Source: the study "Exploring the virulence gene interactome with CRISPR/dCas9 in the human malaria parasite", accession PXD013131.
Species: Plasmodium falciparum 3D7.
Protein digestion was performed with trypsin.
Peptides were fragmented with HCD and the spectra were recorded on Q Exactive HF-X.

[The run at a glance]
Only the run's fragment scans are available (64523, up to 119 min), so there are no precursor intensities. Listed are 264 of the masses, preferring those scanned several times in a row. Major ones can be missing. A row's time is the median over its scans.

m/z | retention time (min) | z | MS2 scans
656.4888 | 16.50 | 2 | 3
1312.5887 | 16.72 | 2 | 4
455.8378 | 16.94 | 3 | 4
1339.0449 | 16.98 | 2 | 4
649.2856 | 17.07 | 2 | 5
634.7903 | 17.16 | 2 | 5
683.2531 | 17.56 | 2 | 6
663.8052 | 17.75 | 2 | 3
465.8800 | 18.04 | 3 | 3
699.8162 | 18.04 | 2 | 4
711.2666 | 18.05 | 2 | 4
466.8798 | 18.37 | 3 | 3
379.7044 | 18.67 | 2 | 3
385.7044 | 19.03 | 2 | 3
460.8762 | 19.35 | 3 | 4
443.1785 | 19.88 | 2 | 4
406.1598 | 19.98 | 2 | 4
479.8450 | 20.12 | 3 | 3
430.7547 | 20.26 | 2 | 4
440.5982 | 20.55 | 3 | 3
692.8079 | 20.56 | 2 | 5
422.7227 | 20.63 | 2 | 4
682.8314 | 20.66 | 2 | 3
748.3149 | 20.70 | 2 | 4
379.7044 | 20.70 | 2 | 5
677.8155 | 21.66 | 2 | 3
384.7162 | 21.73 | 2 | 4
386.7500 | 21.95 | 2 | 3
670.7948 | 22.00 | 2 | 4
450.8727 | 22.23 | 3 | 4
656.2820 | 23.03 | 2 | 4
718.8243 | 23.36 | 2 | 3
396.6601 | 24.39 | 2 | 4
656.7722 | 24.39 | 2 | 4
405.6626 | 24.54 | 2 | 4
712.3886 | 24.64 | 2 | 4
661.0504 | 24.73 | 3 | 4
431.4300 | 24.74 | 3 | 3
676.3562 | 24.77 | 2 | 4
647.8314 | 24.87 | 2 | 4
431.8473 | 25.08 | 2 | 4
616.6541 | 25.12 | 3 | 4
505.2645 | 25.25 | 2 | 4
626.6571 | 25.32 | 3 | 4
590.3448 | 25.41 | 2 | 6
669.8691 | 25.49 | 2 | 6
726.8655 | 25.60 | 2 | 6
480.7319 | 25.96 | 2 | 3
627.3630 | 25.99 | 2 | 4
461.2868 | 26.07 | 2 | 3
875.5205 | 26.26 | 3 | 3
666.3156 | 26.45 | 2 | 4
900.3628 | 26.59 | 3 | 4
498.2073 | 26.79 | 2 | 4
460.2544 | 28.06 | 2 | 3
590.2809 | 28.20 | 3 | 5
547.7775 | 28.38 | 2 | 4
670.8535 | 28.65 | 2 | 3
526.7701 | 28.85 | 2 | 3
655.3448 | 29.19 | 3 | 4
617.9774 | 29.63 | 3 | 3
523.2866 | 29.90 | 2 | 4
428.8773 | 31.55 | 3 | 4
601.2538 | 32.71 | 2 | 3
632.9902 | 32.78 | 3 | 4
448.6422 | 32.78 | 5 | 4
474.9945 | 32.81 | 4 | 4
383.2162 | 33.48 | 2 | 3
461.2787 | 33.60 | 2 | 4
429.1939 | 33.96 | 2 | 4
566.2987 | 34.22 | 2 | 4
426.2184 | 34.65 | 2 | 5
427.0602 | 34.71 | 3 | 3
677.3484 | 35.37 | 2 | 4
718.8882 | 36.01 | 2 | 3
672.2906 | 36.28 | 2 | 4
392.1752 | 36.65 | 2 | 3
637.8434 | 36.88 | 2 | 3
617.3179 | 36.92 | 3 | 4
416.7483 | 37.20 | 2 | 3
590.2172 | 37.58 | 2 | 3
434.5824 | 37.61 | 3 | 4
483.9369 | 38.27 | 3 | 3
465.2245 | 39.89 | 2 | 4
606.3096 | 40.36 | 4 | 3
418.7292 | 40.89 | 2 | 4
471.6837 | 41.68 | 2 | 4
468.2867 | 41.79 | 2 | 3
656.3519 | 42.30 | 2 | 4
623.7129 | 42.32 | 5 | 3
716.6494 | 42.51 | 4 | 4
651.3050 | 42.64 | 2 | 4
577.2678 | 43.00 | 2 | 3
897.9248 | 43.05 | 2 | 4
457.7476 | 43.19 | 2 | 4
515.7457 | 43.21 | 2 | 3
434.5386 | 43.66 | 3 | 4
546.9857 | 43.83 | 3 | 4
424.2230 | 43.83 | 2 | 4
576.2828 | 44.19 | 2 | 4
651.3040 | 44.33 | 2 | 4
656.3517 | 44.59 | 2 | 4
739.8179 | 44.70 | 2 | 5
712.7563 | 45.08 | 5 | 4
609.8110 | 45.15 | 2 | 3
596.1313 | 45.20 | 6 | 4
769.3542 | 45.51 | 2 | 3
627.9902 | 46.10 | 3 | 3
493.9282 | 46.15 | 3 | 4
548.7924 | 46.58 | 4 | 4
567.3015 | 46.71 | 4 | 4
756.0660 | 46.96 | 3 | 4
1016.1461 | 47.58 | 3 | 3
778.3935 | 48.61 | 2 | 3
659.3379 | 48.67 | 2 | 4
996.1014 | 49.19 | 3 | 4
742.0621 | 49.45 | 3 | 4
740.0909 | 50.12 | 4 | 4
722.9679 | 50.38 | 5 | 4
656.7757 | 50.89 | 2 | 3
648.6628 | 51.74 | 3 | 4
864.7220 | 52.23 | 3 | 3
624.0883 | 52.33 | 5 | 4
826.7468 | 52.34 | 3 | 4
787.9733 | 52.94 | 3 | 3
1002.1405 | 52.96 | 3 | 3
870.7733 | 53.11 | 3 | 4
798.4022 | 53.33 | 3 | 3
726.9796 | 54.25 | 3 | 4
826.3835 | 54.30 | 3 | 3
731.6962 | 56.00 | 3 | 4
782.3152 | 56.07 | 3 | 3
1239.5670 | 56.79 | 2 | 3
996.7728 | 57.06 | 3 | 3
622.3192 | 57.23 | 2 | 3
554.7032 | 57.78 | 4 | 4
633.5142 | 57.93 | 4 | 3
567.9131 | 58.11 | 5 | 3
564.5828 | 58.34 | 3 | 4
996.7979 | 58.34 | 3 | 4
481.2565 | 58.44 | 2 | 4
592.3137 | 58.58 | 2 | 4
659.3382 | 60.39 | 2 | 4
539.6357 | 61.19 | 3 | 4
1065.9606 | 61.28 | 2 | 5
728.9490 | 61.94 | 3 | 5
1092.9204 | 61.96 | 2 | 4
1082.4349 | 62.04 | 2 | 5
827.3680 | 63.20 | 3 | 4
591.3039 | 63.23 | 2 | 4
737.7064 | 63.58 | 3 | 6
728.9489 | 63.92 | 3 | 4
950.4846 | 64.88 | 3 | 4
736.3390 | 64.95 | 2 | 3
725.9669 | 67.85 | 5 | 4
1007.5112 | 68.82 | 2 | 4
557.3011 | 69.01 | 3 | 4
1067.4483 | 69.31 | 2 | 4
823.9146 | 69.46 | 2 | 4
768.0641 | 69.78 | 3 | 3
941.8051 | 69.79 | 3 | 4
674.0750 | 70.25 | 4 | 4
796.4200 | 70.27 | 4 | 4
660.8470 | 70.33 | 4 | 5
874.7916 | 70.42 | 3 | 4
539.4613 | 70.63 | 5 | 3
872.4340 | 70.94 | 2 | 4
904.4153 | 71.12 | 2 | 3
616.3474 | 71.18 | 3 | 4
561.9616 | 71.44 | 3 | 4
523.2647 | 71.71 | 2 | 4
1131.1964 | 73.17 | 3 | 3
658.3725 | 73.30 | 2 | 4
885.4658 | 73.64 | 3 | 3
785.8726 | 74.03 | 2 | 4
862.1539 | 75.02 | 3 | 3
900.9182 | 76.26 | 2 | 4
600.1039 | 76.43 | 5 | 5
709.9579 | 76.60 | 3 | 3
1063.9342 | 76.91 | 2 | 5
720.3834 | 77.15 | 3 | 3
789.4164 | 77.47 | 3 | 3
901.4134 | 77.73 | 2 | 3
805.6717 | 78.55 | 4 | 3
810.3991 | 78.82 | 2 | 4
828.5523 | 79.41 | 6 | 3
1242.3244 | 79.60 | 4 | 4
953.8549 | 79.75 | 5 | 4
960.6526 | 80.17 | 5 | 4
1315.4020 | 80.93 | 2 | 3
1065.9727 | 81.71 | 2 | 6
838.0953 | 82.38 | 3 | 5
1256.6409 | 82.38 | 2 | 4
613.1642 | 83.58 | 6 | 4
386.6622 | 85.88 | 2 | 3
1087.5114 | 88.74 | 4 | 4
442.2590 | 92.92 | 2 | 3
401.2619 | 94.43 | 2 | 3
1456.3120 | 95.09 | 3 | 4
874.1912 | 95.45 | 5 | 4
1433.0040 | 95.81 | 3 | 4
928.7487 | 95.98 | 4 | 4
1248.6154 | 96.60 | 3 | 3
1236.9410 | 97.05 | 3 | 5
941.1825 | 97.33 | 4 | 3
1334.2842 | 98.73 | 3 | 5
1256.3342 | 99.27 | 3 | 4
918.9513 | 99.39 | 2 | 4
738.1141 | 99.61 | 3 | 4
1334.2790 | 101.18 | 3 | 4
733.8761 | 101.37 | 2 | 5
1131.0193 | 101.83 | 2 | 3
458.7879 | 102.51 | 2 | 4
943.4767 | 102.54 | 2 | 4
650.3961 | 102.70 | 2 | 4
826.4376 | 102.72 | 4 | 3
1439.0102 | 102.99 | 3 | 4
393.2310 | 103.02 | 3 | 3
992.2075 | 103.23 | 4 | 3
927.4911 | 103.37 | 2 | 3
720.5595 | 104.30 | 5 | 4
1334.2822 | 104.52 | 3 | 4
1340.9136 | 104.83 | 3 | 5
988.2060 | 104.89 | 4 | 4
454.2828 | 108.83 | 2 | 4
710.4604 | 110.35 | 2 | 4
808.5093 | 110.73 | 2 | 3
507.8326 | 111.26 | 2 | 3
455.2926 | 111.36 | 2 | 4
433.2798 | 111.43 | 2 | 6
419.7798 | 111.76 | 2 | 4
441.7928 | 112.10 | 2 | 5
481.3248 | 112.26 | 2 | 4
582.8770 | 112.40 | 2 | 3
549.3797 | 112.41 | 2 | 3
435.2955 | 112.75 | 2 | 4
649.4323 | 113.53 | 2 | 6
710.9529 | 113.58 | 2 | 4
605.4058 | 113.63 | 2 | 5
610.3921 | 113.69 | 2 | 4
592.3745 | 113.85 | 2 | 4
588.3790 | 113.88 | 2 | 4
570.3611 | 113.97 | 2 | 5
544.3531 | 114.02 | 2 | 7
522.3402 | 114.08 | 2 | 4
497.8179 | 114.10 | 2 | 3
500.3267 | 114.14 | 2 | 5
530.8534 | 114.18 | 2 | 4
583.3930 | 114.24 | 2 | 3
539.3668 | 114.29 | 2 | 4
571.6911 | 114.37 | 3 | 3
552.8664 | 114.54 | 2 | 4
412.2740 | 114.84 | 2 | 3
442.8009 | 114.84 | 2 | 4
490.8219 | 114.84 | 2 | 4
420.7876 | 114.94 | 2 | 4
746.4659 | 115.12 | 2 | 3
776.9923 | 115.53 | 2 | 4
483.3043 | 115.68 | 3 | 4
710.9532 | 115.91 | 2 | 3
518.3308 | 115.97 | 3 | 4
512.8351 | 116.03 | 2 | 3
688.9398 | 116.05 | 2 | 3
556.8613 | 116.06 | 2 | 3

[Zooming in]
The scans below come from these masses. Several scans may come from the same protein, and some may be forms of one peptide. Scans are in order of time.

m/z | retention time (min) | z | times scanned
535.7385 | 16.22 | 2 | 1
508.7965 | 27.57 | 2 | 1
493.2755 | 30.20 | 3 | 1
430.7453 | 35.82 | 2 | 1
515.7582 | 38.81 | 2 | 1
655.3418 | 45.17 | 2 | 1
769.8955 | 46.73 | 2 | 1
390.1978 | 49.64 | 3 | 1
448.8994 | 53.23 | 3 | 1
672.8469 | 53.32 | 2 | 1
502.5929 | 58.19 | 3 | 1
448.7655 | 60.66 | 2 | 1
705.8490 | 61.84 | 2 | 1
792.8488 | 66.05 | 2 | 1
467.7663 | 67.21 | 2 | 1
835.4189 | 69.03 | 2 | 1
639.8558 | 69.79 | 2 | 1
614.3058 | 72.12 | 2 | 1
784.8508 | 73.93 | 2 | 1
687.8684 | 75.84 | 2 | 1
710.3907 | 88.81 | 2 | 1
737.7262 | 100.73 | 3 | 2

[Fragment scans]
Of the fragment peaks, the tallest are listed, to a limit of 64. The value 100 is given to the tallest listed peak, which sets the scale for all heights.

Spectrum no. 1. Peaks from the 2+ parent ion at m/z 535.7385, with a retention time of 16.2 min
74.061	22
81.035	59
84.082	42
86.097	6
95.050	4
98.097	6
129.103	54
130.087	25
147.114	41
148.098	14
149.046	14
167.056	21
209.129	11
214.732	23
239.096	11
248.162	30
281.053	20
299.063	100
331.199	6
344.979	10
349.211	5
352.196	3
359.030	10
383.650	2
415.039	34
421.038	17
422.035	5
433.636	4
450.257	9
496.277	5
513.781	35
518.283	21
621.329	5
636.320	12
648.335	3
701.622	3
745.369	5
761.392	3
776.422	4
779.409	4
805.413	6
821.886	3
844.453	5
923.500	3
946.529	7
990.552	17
Best hit: none found

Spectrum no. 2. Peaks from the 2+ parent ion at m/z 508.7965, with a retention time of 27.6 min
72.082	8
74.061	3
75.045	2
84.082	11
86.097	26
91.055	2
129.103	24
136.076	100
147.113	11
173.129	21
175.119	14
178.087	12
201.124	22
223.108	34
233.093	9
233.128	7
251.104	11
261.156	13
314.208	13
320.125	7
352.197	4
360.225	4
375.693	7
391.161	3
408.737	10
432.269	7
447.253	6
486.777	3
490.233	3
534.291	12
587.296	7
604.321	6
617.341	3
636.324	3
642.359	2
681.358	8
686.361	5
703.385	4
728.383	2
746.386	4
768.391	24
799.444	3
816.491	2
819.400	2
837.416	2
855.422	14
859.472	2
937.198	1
Best hit: SLLVGDTRR (high, 99%)
From: 40S ribosomal protein S16, putative (PF3D7_0813900, Q8IAX5)
Assigned peaks:
V immonium	72.08
T immonium	74.06
L/I immonium	86.10
a2	173.13
y1	175.12
b2	201.12
b3	314.21
y6^2	352.20
y7^2	408.74
y3	432.27
y5-17	587.30
y5	604.32
y6	703.39
y7-17	799.44
Further peaks fit a co-eluting peptide: YSSFSSVNK/2 at m/z 509.75, with y1 147.11, b2 251.10, y2 261.16, y3 360.23, y5 534.29, y6 681.36, y7 768.39, y8 855.42

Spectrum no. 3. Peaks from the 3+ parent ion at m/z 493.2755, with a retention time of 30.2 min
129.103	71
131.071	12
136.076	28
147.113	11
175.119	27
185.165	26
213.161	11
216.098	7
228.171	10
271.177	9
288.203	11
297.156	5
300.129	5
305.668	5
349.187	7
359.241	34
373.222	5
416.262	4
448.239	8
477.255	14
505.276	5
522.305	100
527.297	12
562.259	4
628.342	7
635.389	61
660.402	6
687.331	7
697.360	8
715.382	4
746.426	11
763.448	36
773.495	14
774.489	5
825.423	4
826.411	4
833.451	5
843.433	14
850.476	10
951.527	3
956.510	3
Best hit: VKGGGQTSQIYAIR (fairly high, 95%)
From: 40S ribosomal protein S16, putative (PF3D7_0813900, Q8IAX5)
Assigned peaks:
Y immonium	136.08
y1	175.12
SQ internal	216.10
b2	228.17
y2-17	271.18
y2	288.20
GGGQ internal	300.13
b7-18^2	305.67
b8-18^2	349.19
y3	359.24
y4-17	505.28
y4	522.31
b6	527.30
b7	628.34
y5	635.39
b8-18	697.36
b8	715.38
y6-17	746.43
y6	763.45
b9-18	825.42
b9-17	826.41
y7-17	833.45
b9	843.43
y7	850.48
y8	951.53
b10	956.51

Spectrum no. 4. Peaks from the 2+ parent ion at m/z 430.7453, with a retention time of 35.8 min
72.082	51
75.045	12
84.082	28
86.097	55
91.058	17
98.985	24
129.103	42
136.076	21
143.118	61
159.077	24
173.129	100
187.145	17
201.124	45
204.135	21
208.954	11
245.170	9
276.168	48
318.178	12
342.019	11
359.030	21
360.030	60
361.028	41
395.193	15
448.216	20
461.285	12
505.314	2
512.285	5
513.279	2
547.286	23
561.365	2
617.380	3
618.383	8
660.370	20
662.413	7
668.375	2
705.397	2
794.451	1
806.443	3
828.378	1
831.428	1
Relative to scan 2, the neutral mass is about 156.10 Da lighter. Recurring here: scan 2's b2. Shifted by that mass: that scan's y3 to 276.17 (y2 here), y5 to 448.22 (y4 here), y6 to 547.29 (y5 here).
Best hit: SLLVGDTR (medium, 65%); alternatively other (very low, 35%)
From: 40S ribosomal protein S16, putative (PF3D7_0813900, Q8IAX5), if the peptide is right
Assigned peaks:
V immonium	72.08
L/I immonium	86.10
a2	173.13
b2	201.12
y2	276.17
y4	448.22
y5	547.29
y6	660.37

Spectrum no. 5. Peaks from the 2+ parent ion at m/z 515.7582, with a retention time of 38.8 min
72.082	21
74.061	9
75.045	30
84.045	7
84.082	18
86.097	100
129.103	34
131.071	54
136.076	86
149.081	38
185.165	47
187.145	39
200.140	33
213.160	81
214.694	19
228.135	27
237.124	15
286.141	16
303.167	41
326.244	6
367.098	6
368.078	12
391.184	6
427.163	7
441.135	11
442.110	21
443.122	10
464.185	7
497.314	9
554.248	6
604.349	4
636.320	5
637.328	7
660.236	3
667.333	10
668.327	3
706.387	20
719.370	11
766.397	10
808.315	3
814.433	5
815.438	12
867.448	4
Best hit: YTVLYDEK (high, 99%)
From: Uncharacterized protein (PF3D7_1135400, Q8II11)
Assigned peaks:
V immonium	72.08
T immonium	74.06
E-18 immonium	84.05
K-17 immonium	84.08
L/I immonium	86.10
y1-18	129.10
Y immonium	136.08
a2	237.12
y3	391.18
y4	554.25
y5	667.33
y6	766.40
y7	867.45

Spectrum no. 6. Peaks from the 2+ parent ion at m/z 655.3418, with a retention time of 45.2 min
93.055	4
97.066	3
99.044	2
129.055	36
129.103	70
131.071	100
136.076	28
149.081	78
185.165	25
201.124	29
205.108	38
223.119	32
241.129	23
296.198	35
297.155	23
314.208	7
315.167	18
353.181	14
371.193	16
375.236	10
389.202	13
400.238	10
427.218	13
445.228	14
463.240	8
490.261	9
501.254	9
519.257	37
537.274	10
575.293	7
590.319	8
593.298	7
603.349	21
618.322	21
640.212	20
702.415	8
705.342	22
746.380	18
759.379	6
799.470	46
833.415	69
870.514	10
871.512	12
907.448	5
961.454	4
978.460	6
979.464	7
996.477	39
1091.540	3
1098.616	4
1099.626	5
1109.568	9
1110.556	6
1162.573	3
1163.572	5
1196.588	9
Best hit: LSLYSQVSQER (high, 99%)
From: Palmitoyltransferase (PF3D7_0303400, O97224)
Assigned peaks:
Y immonium	136.08
b2	201.12
b3-18	296.20
SQV-18 internal	297.16
b3	314.21
SQV internal	315.17
y4	519.26
y5	618.32
y6	746.38
y7	833.42
y8-18	978.46
y8	996.48
y9-18	1091.54
y9	1109.57
y10	1196.59
Further peaks fit a co-eluting peptide: KEFSENKDIAPVIDVTR/3 at m/z 654.35, with y3 375.24, y4 490.26, y5 603.35, y6 702.42, y7 799.47, y10 1098.62, b10 1162.57

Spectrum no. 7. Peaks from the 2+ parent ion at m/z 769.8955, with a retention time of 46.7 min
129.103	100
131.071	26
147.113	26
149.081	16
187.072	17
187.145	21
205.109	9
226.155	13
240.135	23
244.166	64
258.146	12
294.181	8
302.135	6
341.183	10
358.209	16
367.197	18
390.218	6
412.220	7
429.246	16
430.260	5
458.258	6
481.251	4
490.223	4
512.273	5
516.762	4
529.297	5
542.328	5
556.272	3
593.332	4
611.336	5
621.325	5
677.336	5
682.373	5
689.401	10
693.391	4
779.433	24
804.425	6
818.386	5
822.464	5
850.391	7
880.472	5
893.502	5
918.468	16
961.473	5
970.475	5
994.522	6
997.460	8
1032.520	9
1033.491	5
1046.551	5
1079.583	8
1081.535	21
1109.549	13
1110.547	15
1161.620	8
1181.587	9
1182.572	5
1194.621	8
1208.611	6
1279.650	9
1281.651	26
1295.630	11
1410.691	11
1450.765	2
Best hit: KESLYNDFIANPK (high, 99%)
From: TMEM205-like domain-containing protein (PF3D7_1237700, Q8I546)
Assigned peaks:
y1-18	129.10
y1	147.11
y2-18	226.16
b2-18	240.14
y2	244.17
b2	258.15
y3-17	341.18
y3	358.21
y4-17	412.22
y4	429.25
b4	458.26
y5	542.33
a5	593.33
b5	621.33
y6	689.40
y7	804.43
b7	850.39
y8	918.47
b8	997.46
y9	1081.54
b9	1110.55
b10	1181.59
y10	1194.62
y11	1281.65
b11	1295.63
y12	1410.69

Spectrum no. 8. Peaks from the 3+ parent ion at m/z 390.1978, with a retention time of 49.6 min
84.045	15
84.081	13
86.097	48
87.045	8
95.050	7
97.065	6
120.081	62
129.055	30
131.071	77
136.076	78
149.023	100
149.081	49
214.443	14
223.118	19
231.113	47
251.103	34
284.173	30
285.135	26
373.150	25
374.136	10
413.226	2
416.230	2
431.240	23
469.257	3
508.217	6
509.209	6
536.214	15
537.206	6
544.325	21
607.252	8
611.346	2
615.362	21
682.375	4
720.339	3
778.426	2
Best hit: QFDYALFHK (high, 99%)
From: Rhoptry-associated protein 2 (PF3D7_0501600, Q8I484)
Assigned peaks:
Q-17 immonium	84.05
K-17 immonium	84.08
L/I immonium	86.10
F immonium	120.08
Y immonium	136.08
y2	284.17
FH internal	285.14
b3-18	373.15
b3-17	374.14
y3	431.24
ALFH internal	469.26
b4-18	536.21
y4	544.33
b5-18	607.25
y5	615.36
b6-18	720.34
y6	778.43

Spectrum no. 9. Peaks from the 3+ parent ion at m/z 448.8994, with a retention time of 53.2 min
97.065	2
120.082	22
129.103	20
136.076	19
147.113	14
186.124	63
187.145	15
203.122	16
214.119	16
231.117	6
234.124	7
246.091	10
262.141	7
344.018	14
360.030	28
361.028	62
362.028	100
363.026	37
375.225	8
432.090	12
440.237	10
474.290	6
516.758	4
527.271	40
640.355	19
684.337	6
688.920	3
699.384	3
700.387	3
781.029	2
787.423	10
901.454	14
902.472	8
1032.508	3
Best hit: NVVMNFLSAHGR (high, 99%)
From: Signal peptidase complex subunit 2 (SPC25, Q9NFA0)
Assigned peaks:
F immonium	120.08
a2	186.12
b2	214.12
y4	440.24
y9^2	516.76
y5	527.27
y6	640.36
y7	787.42
y9	1032.51

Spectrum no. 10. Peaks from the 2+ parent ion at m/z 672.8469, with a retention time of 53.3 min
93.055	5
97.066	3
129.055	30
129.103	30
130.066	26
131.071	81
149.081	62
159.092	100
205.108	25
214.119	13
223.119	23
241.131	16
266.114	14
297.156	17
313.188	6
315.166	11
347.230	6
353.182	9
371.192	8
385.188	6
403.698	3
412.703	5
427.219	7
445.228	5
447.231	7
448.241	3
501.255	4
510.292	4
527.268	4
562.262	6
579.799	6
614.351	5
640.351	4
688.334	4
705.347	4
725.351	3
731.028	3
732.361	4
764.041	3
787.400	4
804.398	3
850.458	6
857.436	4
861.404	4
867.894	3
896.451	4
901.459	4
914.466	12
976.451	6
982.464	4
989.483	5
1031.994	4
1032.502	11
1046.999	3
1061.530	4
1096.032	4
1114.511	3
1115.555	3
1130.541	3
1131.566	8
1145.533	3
Same neutral mass as scan 9, in a different charge state and at about the same time. Recurring here: that scan's b2, y5, y6 and y9.
Best hit: NVVMNFLSAHGR (fairly high, 90%)
From: Signal peptidase complex subunit 2 (SPC25, Q9NFA0)
Assigned peaks:
b2	214.12
b3	313.19
y5	527.27
y6	640.35
b6	705.35
y8	901.46
y9	1032.50
y10	1131.57

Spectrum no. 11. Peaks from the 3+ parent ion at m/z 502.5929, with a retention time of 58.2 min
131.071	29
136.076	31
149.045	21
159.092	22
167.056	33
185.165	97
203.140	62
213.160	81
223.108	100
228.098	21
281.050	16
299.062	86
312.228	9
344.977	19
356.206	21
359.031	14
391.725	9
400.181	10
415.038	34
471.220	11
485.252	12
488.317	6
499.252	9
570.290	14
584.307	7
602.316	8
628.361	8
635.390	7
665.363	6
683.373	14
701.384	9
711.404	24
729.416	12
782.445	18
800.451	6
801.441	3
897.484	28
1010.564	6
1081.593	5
Best hit: SYSSAIDFFNVKK (high, 99%)
From: Uncharacterized protein (PF3D7_1135400, Q8II11)
Assigned peaks:
Y immonium	136.08
a2	223.11
y6^2	391.73
y4	488.32
y5	635.39
y6	782.45
y7	897.48
y8	1010.56
y9	1081.59
Further peaks fit a co-eluting peptide: LVVSTQTALA/2 at m/z 501.80, with y2 203.14, b2 213.16, b3 312.23, b6 628.36, b7 729.42, b8 800.45

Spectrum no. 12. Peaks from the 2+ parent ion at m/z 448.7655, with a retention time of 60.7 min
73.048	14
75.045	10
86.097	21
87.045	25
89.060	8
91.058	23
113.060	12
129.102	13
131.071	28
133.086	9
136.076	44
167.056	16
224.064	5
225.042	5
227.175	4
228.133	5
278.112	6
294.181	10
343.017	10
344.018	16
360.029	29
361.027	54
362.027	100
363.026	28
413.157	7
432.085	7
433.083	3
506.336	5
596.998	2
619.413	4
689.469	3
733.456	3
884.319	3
Best hit: YNILVFK (high, 98%)
From: Myosin E, putative (PF3D7_0613900, C6KSY1)
Assigned peaks:
L/I immonium	86.10
y1-18	129.10
Y immonium	136.08
b2	278.11
y2	294.18
y4	506.34
y5	619.41
y6	733.46

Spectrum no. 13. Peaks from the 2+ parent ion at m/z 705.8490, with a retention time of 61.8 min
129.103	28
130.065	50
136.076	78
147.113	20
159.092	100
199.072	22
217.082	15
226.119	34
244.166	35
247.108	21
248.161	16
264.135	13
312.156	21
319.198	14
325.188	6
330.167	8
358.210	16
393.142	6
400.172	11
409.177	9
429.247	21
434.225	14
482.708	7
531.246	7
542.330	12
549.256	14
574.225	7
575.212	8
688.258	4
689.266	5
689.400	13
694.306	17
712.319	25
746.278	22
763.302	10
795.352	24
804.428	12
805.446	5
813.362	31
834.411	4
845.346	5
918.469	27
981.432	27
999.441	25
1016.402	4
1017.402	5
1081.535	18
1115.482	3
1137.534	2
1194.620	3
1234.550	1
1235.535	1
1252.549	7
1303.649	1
Compared with scan 7, the neutral mass is about 128.09 Da lighter. The peaks in common include that scan's y3, y4, y5, y6, y7, y8, y9 and y10. Shifted by that mass: scan 7's b4 to 330.17 (b3 here).
Best hit: ESLYNDFIANPK (high, 99%)
From: TMEM205-like domain-containing protein (PF3D7_1237700, Q8I546)
Assigned peaks:
y1-18	129.10
Y immonium	136.08
y1	147.11
b2-18	199.07
b2	217.08
y2	244.17
b3-18	312.16
b3	330.17
y3	358.21
YND internal	393.14
y4	429.25
y5	542.33
y6	689.40
y7	804.43
y8	918.47
y9	1081.54
y10	1194.62

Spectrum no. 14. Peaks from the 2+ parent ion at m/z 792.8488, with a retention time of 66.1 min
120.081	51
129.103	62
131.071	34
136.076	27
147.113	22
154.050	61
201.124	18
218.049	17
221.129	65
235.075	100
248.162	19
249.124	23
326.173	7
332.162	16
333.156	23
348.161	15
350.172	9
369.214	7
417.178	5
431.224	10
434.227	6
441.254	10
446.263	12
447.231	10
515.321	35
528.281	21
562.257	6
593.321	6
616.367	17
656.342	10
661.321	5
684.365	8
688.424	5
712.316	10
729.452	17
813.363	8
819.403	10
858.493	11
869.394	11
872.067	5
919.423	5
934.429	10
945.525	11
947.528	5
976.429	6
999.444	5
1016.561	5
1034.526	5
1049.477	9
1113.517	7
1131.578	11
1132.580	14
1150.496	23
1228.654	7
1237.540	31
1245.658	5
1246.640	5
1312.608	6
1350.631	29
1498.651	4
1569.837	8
Best hit: SM[+15.9949]LSTDDYQSFFK (high, 99%)
From: Rhoptry-associated protein 2 (PF3D7_0501600, Q8I484)
Assigned peaks:
F immonium	120.08
y1-18	129.10
Y immonium	136.08
y1	147.11
b2	235.08
b3	348.16
b4-18	417.18
y3	441.25
y4	528.28
y5	656.34
y6	819.40
y7	934.43
y8	1049.48
y9	1150.50
y10	1237.54
y11	1350.63

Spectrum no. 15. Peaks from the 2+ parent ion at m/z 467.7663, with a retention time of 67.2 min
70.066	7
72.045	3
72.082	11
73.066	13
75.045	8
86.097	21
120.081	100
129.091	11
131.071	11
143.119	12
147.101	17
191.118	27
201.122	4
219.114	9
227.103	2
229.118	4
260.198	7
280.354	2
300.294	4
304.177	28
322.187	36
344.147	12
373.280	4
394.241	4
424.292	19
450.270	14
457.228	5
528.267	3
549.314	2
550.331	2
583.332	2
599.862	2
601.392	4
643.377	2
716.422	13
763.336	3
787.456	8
Best hit: FADLDLLK (high, 99%)
From: Uncharacterized protein (PF3D7_1135400, Q8II11)
Assigned peaks:
L/I immonium	86.10
F immonium	120.08
a2	191.12
DL-28 internal	201.12
b2	219.11
DL internal	229.12
y2	260.20
DLD internal	344.15
y3	373.28
DLDL internal	457.23
y5	601.39
y6	716.42
y7	787.46

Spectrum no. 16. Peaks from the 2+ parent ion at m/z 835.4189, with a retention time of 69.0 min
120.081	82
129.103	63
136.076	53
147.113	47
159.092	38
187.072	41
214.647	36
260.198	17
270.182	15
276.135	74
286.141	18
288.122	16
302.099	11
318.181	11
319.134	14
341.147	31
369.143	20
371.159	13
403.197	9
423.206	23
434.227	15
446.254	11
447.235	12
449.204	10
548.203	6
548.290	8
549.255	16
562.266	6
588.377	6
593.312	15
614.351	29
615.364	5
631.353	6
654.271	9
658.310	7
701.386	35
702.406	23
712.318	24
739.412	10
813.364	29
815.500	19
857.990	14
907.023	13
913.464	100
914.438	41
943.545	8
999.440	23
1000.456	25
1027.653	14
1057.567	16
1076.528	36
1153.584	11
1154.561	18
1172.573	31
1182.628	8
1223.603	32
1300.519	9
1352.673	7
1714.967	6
Best hit: AVFQFYPDSPEQIK selected as M+1 (high, 99%)
From: 18S rRNA (Guanine-N(7))-methyltransferase, putative (PF3D7_0522300, C0H4F7)
Assigned peaks:
F immonium	120.08
y1-18	129.10
Y immonium	136.08
y1	147.11
y2	260.20
b3	318.18
FQF internal	423.21
b5	593.31
y5	614.35
y6	701.39
y8	913.46
y9	1076.53
y10	1223.60

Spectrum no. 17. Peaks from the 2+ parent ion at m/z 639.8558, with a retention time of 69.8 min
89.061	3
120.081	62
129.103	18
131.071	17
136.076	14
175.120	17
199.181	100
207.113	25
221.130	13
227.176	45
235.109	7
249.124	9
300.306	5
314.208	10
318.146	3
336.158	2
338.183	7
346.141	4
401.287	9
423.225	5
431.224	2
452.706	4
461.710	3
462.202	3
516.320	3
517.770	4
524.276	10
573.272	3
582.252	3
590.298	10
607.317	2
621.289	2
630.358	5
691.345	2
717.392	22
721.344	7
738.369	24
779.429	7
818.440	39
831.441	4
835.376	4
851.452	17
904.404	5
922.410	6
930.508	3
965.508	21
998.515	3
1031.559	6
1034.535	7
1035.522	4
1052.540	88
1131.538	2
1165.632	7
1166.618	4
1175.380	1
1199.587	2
Best hit: LLSFTSNDILR (high, 99%)
From: Armadillo-domain containing rhoptry protein (PF3D7_0414900, C0H4A5)
Assigned peaks:
F immonium	120.08
y1	175.12
a2	199.18
SF-28 internal	207.11
FT-28 internal	221.13
b2	227.18
SF internal	235.11
FT internal	249.12
b3	314.21
SFT-18 internal	318.15
SFT internal	336.16
y3	401.29
y4	516.32
y9-18^2	517.77
y5	630.36
y6	717.39
y7	818.44
y8	965.51
y9-18	1034.54
y9-17	1035.52
y9	1052.54
y10	1165.63
Further peaks fit a co-eluting peptide: KSM[+15.9949]NIMNSFLVDTFEK/3 at m/z 640.65, with y3 423.23, y4 524.28, b5 590.30, b6 721.34, y6 738.37, y7 851.45, b8 922.41

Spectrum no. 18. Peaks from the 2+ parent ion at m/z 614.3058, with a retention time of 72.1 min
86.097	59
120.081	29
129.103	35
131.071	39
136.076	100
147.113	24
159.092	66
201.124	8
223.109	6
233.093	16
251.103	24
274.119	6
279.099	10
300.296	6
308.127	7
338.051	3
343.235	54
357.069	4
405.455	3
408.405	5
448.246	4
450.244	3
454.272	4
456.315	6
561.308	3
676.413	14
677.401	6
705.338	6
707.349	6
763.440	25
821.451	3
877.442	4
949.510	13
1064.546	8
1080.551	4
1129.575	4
Best hit: YDWSGYLPVK (high, 99%)
From: RanBD1 domain-containing protein (PF3D7_0404300, Q8I1Y6)
Assigned peaks:
L/I immonium	86.10
y1-18	129.10
Y immonium	136.08
y1	147.11
W immonium	159.09
a2	251.10
WS internal	274.12
b2	279.10
SGY internal	308.13
y3	343.24
y4	456.32
y6	676.41
y7	763.44
y8	949.51
y9	1064.55

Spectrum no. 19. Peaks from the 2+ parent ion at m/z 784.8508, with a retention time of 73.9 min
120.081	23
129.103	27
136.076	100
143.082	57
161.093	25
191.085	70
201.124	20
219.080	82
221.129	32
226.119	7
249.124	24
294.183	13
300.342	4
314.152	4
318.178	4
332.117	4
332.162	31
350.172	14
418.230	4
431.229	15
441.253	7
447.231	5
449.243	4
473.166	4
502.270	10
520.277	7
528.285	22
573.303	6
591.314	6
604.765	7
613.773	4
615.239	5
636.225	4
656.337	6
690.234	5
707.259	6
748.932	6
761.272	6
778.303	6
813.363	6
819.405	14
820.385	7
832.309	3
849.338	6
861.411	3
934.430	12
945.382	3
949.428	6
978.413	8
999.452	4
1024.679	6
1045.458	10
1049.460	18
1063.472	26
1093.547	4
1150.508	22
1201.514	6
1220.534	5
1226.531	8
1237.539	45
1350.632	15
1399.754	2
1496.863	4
Compared with scan 14, the neutral mass is about 16.00 Da lighter. Shared peaks include that scan's y4, y5, y6, y7, y8, y9, y10 and y11. Shifted by that mass: that scan's b2 to 219.08, b3 to 332.16.
Best hit: SMLSTDDYQSFFK (high, 99%)
From: Rhoptry-associated protein 2 (PF3D7_0501600, Q8I484)
Assigned peaks:
F immonium	120.08
y1-18	129.10
Y immonium	136.08
a2	191.09
LS internal	201.12
b2	219.08
y2	294.18
b3-18	314.15
b3	332.16
y3	441.25
y4	528.29
y5	656.34
y6	819.41
y7	934.43
y8	1049.46
y9	1150.51
y10-17	1220.53
y10	1237.54
y11	1350.63

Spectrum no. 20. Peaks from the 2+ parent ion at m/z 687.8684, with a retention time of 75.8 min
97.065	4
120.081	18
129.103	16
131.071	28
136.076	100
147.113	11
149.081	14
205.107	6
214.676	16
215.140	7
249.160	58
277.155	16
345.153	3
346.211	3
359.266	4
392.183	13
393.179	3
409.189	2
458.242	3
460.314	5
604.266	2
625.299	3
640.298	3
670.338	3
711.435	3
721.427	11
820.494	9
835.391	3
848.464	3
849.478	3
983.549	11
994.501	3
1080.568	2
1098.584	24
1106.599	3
Best hit: YLDYVNFTIVK (high, 99%)
From: Serine/threonine protein phosphatase UIS2, putative (PF3D7_1464600, Q8IKJ1)
Assigned peaks:
F immonium	120.08
y1-18	129.10
Y immonium	136.08
y1	147.11
TI internal	215.14
a2	249.16
b2	277.16
y3	359.27
b3	392.18
y4	460.31
y6	721.43
y7	820.49
y8	983.55
y9-18	1080.57
y9	1098.58

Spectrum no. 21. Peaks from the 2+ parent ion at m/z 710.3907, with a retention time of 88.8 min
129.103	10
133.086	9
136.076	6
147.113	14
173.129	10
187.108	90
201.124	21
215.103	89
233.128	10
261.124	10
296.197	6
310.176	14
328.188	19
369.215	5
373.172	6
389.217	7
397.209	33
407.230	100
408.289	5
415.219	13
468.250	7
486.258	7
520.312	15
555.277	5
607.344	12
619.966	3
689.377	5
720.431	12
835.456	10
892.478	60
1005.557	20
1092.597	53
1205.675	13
Best hit: DVISLGDLSLPYK (high, 99%)
From: Plasmepsin IV (PMIV, Q8IM16)
Assigned peaks:
y1-18	129.10
Y immonium	136.08
y1	147.11
IS-28 internal	173.13
a2	187.11
IS internal	201.12
b2	215.10
PY-28 internal	233.13
PY internal	261.12
y2	310.18
b3	328.19
SLGD internal	373.17
y3-18	389.22
b4-18	397.21
y3	407.23
b4	415.22
y4	520.31
y5	607.34
y6	720.43
y7	835.46
y8	892.48
y9	1005.56
y10	1092.60
y11	1205.68

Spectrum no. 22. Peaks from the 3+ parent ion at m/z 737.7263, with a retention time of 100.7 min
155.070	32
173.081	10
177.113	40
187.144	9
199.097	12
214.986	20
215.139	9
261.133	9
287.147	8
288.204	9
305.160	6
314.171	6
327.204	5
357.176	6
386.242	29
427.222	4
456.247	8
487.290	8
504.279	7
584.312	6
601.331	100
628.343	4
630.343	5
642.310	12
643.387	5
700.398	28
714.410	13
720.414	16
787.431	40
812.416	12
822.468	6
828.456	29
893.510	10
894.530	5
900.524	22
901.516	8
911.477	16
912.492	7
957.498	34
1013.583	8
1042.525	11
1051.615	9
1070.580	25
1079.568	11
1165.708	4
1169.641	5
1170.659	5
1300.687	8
Best hit: IAEEAGAIGVMVLENIPSELR (high, 99%)
From: Pyridoxal 5'-phosphate synthase subunit Pdx1 (pdx1, C6KT50)
Assigned peaks:
y2	288.20
b3	314.17
LEN internal	357.18
IPSE internal	427.22
VLEN internal	456.25
y4	504.28
y5-17	584.31
y5	601.33
b7	642.31
y6	714.41
b9	812.42
y7	828.46
b10	911.48
y8	957.50
b11	1042.53
y9	1070.58
y10	1169.64
y11	1300.69

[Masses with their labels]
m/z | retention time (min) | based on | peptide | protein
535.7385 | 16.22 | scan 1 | unknown | -
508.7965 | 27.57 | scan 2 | SLLVGDTRR | 40S ribosomal protein S16, putative (Q8IAX5)
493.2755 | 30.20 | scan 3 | VKGGGQTSQIYAIR | 40S ribosomal protein S16, putative (Q8IAX5)
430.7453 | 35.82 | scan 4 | SLLVGDTR (uncertain) | 40S ribosomal protein S16, putative (Q8IAX5), if the peptide is right
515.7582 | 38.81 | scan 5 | YTVLYDEK | Uncharacterized protein (Q8II11)
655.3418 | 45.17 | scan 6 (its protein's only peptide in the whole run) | LSLYSQVSQER | Palmitoyltransferase (O97224) (rests on one peptide)
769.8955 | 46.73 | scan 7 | KESLYNDFIANPK | TMEM205-like domain-containing protein (Q8I546)
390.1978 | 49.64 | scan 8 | QFDYALFHK | Rhoptry-associated protein 2 (Q8I484)
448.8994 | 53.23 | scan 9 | NVVMNFLSAHGR | SPC25
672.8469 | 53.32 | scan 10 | NVVMNFLSAHGR | SPC25
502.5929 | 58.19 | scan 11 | SYSSAIDFFNVKK | Uncharacterized protein (Q8II11)
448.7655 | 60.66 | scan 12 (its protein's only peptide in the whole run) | YNILVFK | Myosin E, putative (C6KSY1) (rests on one peptide)
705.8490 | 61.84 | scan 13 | ESLYNDFIANPK | TMEM205-like domain-containing protein (Q8I546)
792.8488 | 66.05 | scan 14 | SM[+15.9949]LSTDDYQSFFK | Rhoptry-associated protein 2 (Q8I484)
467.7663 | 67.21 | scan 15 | FADLDLLK | Uncharacterized protein (Q8II11)
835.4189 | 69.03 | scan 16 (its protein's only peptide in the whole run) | AVFQFYPDSPEQIK selected as M+1 | 18S rRNA (Guanine-N(7))-methyltransferase, putative (C0H4F7) (rests on one peptide)
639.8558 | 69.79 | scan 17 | LLSFTSNDILR | Armadillo-domain containing rhoptry protein (C0H4A5)
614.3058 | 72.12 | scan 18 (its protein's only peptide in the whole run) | YDWSGYLPVK | RanBD1 domain-containing protein (Q8I1Y6) (rests on one peptide)
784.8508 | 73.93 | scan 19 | SMLSTDDYQSFFK | Rhoptry-associated protein 2 (Q8I484)
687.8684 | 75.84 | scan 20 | YLDYVNFTIVK | Serine/threonine protein phosphatase UIS2, putative (Q8IKJ1)
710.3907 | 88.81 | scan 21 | DVISLGDLSLPYK | PMIV
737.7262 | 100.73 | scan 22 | IAEEAGAIGVMVLENIPSELR | pdx1

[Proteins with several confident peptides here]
- Scans 2 and 3: 2 peptides of 40S ribosomal protein S16, putative (PF3D7_0813900, Q8IAX5). These scans cover residues 70-83 and 116-124 of its 144 residues. Scan 4 may belong here too.
- Scans 5, 11 and 15: 3 peptides of Uncharacterized protein (PF3D7_1135400, Q8II11). These scans cover residues 37-44, 48-55 and 135-147 of its 245 residues.
- Scans 7 and 13: 2 peptides of TMEM205-like domain-containing protein (PF3D7_1237700, Q8I546). These scans cover residues 159-171 of its 210 residues.
- Scans 8, 14 and 19: 2 peptides of Rhoptry-associated protein 2 (PF3D7_0501600, Q8I484). These scans cover residues 107-119 and 314-322 of its 398 residues.